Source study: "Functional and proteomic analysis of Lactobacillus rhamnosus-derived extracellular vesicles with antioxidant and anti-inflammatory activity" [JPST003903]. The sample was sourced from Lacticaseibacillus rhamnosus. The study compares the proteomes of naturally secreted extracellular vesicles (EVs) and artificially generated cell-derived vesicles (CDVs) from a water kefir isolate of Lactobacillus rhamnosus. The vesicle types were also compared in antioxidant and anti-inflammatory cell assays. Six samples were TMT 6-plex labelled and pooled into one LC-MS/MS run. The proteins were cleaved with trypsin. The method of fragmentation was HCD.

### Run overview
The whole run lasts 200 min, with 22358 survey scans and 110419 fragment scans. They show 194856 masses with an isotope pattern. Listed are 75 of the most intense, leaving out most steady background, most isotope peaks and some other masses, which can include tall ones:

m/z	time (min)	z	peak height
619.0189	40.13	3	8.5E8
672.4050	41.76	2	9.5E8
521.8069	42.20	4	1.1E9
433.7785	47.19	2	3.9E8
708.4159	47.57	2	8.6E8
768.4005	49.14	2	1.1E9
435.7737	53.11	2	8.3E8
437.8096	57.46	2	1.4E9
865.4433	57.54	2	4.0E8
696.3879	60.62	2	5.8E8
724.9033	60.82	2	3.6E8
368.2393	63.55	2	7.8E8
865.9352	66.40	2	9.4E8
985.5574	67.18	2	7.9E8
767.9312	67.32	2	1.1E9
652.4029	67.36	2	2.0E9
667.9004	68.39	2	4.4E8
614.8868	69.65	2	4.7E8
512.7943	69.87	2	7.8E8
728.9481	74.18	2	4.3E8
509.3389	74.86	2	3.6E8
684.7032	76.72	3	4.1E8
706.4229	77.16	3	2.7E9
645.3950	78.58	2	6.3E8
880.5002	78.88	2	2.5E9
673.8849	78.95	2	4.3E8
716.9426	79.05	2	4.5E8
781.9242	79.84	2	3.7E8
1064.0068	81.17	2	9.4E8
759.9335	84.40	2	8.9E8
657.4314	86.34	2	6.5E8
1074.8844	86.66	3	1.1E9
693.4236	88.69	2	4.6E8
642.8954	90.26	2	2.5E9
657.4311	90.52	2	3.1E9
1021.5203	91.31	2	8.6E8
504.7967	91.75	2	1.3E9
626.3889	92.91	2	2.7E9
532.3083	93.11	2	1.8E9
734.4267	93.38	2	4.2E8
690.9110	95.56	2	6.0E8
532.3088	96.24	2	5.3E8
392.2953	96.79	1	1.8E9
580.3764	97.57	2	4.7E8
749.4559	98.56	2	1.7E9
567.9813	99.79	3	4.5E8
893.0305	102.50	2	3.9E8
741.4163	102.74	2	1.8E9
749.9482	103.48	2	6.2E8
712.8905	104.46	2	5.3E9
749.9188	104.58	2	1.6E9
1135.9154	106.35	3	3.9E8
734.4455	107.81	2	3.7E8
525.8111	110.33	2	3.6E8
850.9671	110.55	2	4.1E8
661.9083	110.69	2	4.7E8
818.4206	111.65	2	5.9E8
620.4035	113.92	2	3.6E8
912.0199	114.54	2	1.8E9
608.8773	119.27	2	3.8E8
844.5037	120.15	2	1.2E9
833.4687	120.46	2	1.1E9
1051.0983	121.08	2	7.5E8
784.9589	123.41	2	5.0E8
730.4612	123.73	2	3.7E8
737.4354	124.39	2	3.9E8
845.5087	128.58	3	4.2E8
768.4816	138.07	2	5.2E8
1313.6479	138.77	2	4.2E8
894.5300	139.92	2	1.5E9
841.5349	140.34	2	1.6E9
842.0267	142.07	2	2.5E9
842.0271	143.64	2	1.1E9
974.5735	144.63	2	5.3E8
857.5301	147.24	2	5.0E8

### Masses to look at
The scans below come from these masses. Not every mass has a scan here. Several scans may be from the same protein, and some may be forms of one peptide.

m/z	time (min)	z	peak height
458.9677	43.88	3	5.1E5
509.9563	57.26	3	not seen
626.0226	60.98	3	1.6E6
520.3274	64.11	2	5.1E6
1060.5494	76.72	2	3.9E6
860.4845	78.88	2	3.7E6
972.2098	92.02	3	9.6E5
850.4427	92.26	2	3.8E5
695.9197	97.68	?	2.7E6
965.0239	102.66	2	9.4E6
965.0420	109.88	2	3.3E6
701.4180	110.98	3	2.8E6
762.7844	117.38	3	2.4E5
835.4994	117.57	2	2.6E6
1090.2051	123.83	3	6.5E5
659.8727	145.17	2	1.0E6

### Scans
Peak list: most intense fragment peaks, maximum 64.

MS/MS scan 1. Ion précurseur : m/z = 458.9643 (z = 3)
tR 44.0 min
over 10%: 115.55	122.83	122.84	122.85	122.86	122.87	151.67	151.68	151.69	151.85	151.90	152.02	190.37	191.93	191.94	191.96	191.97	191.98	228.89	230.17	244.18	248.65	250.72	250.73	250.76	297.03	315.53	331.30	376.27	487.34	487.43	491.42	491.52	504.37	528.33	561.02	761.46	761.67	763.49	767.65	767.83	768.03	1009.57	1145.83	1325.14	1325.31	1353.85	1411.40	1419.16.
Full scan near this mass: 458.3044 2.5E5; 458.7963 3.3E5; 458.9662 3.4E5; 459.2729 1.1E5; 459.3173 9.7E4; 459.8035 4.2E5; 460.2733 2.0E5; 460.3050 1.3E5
Matched peaks: none made
Peptide: no confident match

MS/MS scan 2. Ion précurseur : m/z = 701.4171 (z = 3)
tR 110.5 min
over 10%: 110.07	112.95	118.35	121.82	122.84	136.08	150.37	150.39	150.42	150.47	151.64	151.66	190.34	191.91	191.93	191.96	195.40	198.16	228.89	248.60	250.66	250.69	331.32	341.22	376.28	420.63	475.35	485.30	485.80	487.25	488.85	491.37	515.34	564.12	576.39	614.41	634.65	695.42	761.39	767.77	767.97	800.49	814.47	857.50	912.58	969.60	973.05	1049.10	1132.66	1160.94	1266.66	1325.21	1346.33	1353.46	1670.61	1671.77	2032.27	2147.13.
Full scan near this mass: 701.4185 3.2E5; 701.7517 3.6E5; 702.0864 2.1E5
Matched peaks:
y1	376.28
y2	475.35
y3	576.39
y5	800.49
y6	857.50
y7(2+)	485.80
b3	515.34
b4	614.41
b8	912.58
b9	969.60
b10	1132.66
b15(2+)	814.47
p-H2O(3+)	695.42
internal AVLG	341.22
immonium H	110.07
immonium Y	136.08
Peptide: (+229.16)-TIAVLGGAGYIGSHTVK(+229.16)
How sure: confident, 99%

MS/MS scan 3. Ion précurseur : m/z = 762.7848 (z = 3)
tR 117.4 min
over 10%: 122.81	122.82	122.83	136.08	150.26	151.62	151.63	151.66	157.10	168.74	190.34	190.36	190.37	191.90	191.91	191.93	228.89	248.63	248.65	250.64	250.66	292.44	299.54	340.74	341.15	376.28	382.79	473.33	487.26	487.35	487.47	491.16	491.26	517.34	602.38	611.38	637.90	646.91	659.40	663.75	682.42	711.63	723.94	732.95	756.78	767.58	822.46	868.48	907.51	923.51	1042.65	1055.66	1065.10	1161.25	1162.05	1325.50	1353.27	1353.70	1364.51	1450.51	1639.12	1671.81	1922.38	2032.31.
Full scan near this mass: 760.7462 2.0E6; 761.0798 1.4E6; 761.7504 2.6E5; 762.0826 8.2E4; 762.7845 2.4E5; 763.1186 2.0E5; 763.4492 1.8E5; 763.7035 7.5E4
Matched peaks:
y1	376.28
y2	473.33
y3	602.38
y4	659.40
y5	822.46
y6	923.51
b5(2+)	517.34
b7(2+)	611.38
b8(2+)	646.91
b9(2+)	682.42
b10(2+)	732.95
b13(2+)	907.51
b8-H2O(2+)	637.90
b10-H2O(2+)	723.94
p-H2O(3+)	756.78
immonium Y	136.08
Peptide: (+229.16)-K(+229.16)IVFSSTAATYGEPK(+229.16)
How sure: confident, 99%

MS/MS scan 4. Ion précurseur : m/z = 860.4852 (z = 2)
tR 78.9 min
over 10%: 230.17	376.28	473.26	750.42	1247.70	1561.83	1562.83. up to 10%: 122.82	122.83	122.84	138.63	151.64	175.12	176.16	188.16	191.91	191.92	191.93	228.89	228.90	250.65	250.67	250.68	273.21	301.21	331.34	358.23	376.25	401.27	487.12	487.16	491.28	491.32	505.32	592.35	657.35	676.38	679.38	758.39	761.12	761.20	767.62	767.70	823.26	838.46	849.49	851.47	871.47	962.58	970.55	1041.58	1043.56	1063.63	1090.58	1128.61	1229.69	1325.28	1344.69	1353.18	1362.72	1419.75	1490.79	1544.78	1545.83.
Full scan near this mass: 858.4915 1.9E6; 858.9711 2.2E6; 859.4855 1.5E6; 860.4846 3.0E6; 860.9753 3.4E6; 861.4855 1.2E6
Matched peaks:
y1	376.28
y2	505.32
y3	592.35
y4	679.38
y5	750.42
y6	849.49
y7	962.58
y10	1247.70
y12	1419.75
b1	301.21
b2	358.23
b3	473.26
b5	657.35
b6	758.39
b7	871.47
b8	970.55
b9	1041.58
b10	1128.61
b12	1344.69
y10-H2O	1229.69
a1	273.21
p-H2O(2+)	851.47
tag ion	230.17
Peptide: (+229.16)-AGDPSTLVASSEK(+229.16)
How sure: confident, 99%

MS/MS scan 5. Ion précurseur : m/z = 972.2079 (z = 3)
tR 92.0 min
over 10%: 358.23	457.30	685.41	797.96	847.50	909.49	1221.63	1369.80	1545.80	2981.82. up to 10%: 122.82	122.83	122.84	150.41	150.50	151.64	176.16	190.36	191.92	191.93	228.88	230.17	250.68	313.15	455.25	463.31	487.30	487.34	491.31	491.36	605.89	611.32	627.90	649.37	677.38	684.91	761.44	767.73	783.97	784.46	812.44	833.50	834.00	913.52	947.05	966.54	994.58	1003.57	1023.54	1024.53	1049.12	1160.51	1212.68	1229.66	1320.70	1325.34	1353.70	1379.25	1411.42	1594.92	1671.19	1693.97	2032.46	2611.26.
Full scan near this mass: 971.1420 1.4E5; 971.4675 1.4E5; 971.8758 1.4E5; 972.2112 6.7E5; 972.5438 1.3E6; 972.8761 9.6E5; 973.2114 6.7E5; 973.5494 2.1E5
Matched peaks:
y2	463.31
y4	649.37
y5	812.44
y6	909.49
y6(2+)	455.25
y7	1023.54
y9	1221.63
y9(2+)	611.32
y10	1320.70
y12	1545.80
y18(2+)	1229.66
b1	358.23
b2	457.30
b7(2+)	627.90
b8	1369.80
b8(2+)	685.41
b10	1594.92
b10(2+)	797.96
b11	1693.97
b11(2+)	847.50
b14(2+)	1003.57
b14-H2O(2+)	994.58
p-NH3(3+)	966.54
internal PTN	313.15
internal PIK(+229.16)ETD	913.52
tag ion	230.17
y7 iso1	1024.53
Peptide: (+229.16)-QVPIK(+229.16)ETDPQVPTNPYGESK(+229.16)
How sure: confident, 99%

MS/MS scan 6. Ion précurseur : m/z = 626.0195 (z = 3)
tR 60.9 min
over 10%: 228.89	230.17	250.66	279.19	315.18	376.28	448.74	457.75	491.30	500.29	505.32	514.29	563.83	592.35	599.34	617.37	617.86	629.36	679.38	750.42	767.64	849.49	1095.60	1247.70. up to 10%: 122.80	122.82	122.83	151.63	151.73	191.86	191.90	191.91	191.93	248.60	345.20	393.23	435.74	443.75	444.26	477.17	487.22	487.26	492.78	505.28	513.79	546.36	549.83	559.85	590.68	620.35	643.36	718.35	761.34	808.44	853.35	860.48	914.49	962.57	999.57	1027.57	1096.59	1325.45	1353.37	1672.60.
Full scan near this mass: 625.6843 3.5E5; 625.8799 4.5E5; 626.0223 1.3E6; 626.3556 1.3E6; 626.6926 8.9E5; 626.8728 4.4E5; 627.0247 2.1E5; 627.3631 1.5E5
Compared with scan 4, the neutral mass is about 156.08 Da heavier. The peaks in common include scan 4's y1, y2, y3, y4, y5, y6, y7 and y10. Moved by the same mass: that scan's b6 to 914.49 (b7 here), b7 to 1027.57 (b8 here).
Matched peaks:
y1	376.28
y2	505.32
y3	592.35
y4	679.38
y5	750.42
y6	849.49
y7	962.57
y10	1247.70
b4	629.36
b4(2+)	315.18
b7	914.49
b7(2+)	457.75
b8	1027.57
b8(2+)	514.29
b9(2+)	563.83
b10(2+)	599.34
b7-H2O(2+)	448.74
b8-H2O(2+)	505.28
tag ion	230.17
Peptide: (+229.16)-RAGDPSTLVASSEK(+229.16)
How sure: fairly confident, 90%

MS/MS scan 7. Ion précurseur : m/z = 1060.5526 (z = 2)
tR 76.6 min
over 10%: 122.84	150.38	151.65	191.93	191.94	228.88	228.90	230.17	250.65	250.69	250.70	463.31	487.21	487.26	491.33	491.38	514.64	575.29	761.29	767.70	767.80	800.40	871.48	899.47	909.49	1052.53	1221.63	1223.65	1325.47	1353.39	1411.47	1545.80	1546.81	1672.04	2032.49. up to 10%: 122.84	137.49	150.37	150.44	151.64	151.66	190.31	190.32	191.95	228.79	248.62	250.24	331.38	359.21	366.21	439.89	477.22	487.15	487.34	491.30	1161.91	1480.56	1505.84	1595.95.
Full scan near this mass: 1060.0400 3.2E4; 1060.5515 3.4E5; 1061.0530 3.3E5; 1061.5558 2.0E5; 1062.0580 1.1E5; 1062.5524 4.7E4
Against scan 5, this peptide measures about 794.51 Da lighter. The peaks in common include that scan's y2, y6, y9 and y12. Shifted by that mass: scan 5's b8 to 575.29 (b3 here), b10 to 800.40 (b5 here), b11 to 899.47 (b6 here).
Matched peaks:
y2	463.31
y6	909.49
y9	1221.63
y12	1545.80
b1	359.21
b3	575.29
b5	800.40
b6	899.47
a6	871.48
tag ion	230.17
y12 iso1	1546.81
Peptide: (+229.16)-ETDPQVPTNPYGESK(+229.16)
How sure: fairly confident, 90%

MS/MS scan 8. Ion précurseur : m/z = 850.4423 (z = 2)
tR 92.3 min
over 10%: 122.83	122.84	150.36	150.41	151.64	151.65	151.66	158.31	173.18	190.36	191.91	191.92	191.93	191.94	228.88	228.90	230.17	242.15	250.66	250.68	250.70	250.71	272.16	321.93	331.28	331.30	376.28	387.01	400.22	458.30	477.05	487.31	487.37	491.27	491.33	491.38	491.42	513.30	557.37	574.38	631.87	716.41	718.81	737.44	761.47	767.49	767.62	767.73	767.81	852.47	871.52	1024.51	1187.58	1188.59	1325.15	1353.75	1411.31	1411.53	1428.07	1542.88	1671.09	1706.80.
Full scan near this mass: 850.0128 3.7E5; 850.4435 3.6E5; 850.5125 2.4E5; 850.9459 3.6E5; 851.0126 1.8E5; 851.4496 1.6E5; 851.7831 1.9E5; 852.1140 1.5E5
Matched peaks:
y1	376.28
y3	574.38
y4	737.44
y5	852.47
y7	1024.51
y8	1187.58
b3	272.16
b4	400.22
b5	513.30
tag ion	230.17
Peptide: TGLQIYGDDYPTK(+229.16)
How sure: confident, 99%

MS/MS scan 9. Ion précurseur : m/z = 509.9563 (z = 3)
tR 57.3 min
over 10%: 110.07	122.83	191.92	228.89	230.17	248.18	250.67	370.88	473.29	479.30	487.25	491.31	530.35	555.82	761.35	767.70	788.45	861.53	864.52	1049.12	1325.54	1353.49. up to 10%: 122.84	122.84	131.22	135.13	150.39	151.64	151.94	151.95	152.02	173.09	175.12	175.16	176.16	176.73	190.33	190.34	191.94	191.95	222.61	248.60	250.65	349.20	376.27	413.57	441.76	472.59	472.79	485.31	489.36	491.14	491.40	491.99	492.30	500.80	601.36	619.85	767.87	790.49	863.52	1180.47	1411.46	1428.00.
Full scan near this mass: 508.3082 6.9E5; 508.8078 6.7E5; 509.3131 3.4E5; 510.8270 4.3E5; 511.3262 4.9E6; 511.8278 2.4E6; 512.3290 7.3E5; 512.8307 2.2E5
Matched peaks: none made
Peptide: none found

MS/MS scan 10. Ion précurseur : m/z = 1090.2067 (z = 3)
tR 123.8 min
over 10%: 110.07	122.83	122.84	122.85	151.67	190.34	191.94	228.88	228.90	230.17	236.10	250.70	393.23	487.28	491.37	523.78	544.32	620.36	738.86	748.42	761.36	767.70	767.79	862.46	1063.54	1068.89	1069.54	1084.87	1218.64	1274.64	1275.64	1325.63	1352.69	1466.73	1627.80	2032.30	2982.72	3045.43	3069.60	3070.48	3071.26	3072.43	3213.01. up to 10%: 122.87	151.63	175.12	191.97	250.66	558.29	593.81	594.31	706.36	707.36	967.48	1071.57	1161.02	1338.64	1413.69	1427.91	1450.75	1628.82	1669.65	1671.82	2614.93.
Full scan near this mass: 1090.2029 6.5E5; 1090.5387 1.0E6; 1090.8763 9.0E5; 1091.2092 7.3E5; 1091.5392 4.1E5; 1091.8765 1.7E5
Matched peaks:
y1	175.12
y5	544.32
y12	1338.64
b1	393.23
b3	620.36
b5	748.42
b6	862.46
y12-CH4SO	1274.64
immonium H	110.07
tag ion	230.17
y12-CH4SO iso1	1275.64
Peptide: (+229.16)-YLNAGNPSSAFNIGSAHGFSNM(+15.99)EILNAAR
How sure: fairly confident, 90%

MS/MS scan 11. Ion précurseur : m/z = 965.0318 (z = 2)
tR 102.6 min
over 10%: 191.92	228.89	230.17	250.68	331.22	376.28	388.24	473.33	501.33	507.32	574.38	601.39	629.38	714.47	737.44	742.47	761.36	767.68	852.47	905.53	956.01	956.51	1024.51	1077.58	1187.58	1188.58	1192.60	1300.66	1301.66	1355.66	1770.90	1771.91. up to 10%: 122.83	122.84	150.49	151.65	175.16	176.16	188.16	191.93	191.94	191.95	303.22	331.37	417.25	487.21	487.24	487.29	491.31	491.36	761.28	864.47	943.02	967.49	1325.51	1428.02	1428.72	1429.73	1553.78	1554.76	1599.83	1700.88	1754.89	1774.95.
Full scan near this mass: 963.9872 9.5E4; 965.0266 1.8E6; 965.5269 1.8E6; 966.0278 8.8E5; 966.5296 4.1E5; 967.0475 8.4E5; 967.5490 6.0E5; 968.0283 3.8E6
Compared with scan 8, this peptide measures about 229.18 Da heavier. The peaks in common include that scan's y1, y3, y4, y5, y7 and y8. Shifted by that mass: scan 8's b4 to 629.38, b5 to 742.47.
Matched peaks:
y1	376.28
y3	574.38
y4	737.44
y5	852.47
y6	967.49
y7	1024.51
y8	1187.58
y9	1300.66
y10	1428.72
b1	331.22
b2	388.24
b3	501.33
b4	629.38
b5	742.47
b6	905.53
b8	1077.58
b9	1192.60
b10	1355.66
a1	303.22
a3	473.33
a4	601.39
a5	714.47
p-H2O(2+)	956.01
p-NH3(2+)	956.51
tag ion	230.17
y8 iso1	1188.58
y9 iso1	1301.66
y10 iso1	1429.73
Peptide: (+229.16)-TGLQIYGDDYPTK(+229.16)
How sure: fairly confident, 90%

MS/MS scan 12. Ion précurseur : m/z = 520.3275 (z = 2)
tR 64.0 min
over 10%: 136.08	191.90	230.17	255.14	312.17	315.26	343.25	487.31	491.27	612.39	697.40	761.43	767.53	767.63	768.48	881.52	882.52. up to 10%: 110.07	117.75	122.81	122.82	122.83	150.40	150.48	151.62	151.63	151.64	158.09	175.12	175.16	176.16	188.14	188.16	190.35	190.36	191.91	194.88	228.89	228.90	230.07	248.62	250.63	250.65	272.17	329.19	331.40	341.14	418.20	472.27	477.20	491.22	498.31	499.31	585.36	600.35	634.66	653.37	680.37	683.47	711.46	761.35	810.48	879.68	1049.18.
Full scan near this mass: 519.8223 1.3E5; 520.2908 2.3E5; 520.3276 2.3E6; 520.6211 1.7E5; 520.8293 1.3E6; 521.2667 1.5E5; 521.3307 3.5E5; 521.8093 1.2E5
Matched peaks:
y1	175.12
y2	272.17
y3	329.19
y6	600.35
y7	697.40
b1	343.25
b4	612.39
b5	711.46
b6	768.48
y1-NH3	158.09
y2-NH3	255.14
y3-NH3	312.17
y7-NH3	680.37
a1	315.26
a5	683.47
tag ion	230.17
Peptide: (+229.16)-IPATVGPR
How sure: fairly confident, 90%

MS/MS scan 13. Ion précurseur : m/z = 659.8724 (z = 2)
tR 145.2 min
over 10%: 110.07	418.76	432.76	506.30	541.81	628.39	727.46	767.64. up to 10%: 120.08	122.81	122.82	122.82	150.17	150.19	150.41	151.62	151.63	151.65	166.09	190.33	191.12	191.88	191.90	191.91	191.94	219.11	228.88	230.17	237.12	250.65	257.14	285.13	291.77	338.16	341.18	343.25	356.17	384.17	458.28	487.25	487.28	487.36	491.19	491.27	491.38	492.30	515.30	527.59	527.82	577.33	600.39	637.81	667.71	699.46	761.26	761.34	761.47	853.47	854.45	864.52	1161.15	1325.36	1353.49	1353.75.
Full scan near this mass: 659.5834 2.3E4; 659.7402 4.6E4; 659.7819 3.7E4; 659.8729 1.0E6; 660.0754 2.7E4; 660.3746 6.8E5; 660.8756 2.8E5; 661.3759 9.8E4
Matched peaks:
y1	166.09
y2	237.12
b1	343.25
b2	458.28
b3	515.30
b4	628.39
b5	727.46
b6	864.52
b6(2+)	432.76
b7(2+)	506.30
b8(2+)	541.81
b9(2+)	577.33
y2-H2O	219.11
a4	600.39
a5	699.46
internal HF-CO	257.14
internal HF	285.13
internal HFA	356.17
immonium H	110.07
immonium F	120.08
tag ion	230.17
Peptide: (+229.16)-IDGIVHFAAF
How sure: confident, 99%

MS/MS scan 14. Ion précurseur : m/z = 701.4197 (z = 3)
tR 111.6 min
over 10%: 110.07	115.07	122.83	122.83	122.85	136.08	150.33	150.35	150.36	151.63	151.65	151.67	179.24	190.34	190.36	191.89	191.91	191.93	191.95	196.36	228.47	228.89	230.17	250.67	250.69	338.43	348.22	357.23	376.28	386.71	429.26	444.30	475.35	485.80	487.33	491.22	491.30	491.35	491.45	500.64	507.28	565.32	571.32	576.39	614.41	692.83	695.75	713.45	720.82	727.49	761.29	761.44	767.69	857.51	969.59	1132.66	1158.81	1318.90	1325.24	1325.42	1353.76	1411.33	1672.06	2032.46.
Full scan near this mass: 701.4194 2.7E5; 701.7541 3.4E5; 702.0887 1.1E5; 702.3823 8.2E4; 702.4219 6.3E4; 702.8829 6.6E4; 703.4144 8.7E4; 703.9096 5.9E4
Same precursor as scan 2. Shared peaks include scan 2's b4, b9, b10, y1, y2, y3, y6 and y7(2+).
Matched peaks:
y1	376.28
y2	475.35
y3	576.39
y4	713.45
y4(2+)	357.23
y6	857.51
y6(2+)	429.26
y7(2+)	485.80
b2	444.30
b4	614.41
b5	727.49
b9	969.59
b10	1132.66
y4-H2O(2+)	348.22
p-NH3(3+)	695.75
immonium H	110.07
immonium Y	136.08
tag ion	230.17
Peptide: (+229.16)-TIAVLGGAGYIGSHTVK(+229.16)
How sure: confident, 99%

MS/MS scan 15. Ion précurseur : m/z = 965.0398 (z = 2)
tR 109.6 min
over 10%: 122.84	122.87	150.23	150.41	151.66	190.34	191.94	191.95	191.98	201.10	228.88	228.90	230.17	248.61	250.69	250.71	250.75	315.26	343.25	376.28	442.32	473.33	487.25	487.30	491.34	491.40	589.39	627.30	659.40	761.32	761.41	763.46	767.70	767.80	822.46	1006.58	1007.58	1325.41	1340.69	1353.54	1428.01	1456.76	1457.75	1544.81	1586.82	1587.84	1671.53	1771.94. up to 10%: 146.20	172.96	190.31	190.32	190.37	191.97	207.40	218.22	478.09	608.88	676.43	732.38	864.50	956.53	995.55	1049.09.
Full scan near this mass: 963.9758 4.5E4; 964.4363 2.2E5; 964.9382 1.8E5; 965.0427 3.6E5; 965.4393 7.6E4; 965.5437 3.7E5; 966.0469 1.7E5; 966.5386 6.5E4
Relative to scan 3, this peptide measures about 357.27 Da lighter. Recurring here: that scan's y1, y2, y4 and y5.
Matched peaks:
y1	376.28
y2	473.33
y4	659.40
y5	822.46
y11	1340.69
y13	1586.82
b1	343.25
b2	442.32
b3	589.39
b4	676.43
b5	763.46
b6	864.50
b8	1006.58
b12	1456.76
a1	315.26
p-NH3(2+)	956.53
tag ion	230.17
b8 iso1	1007.58
b12 iso1	1457.75
Peptide: (+229.16)-IVFSSTAATYGEPK(+229.16)
How sure: confident, 99%

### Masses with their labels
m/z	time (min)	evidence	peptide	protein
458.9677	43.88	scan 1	unassigned	-
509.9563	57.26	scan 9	unassigned	-
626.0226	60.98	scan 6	(+229.16)-RAGDPSTLVASSEK(+229.16)	UDP-glucose 4-epimerase (A0AAX0K4W4)
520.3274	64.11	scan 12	(+229.16)-IPATVGPR	UDP-glucose 4-epimerase (A0AAX0K4W4)
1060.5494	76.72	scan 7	(+229.16)-ETDPQVPTNPYGESK(+229.16)	UDP-glucose 4-epimerase (A0AAX0K4W4)
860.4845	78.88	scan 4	(+229.16)-AGDPSTLVASSEK(+229.16)	UDP-glucose 4-epimerase (A0AAX0K4W4)
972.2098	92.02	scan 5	(+229.16)-QVPIK(+229.16)ETDPQVPTNPYGESK(+229.16)	UDP-glucose 4-epimerase (A0AAX0K4W4)
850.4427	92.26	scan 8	TGLQIYGDDYPTK(+229.16)	UDP-glucose 4-epimerase (A0AAX0K4W4)
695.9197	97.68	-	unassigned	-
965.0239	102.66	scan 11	(+229.16)-TGLQIYGDDYPTK(+229.16)	UDP-glucose 4-epimerase (A0AAX0K4W4)
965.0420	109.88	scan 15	(+229.16)-IVFSSTAATYGEPK(+229.16)	UDP-glucose 4-epimerase (A0AAX0K4W4)
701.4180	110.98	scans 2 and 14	(+229.16)-TIAVLGGAGYIGSHTVK(+229.16)	UDP-glucose 4-epimerase (A0AAX0K4W4)
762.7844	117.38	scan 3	(+229.16)-K(+229.16)IVFSSTAATYGEPK(+229.16)	UDP-glucose 4-epimerase (A0AAX0K4W4)
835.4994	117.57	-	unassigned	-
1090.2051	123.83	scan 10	(+229.16)-YLNAGNPSSAFNIGSAHGFSNM(+15.99)EILNAAR	UDP-glucose 4-epimerase (A0AAX0K4W4)
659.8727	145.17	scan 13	(+229.16)-IDGIVHFAAF	UDP-glucose 4-epimerase (A0AAX0K4W4)

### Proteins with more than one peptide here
- Scans 2, 3, 4, 5, 6, 7, 8, 10, 11, 12, 13, 14 and 15: 11 peptides of UDP-glucose 4-epimerase (BWR10_02970, A0AAX0K4W4). These scans cover residues 2-18, 67-76, 111-145, 203-215, 239-267 and 274-295 of its 331 residues.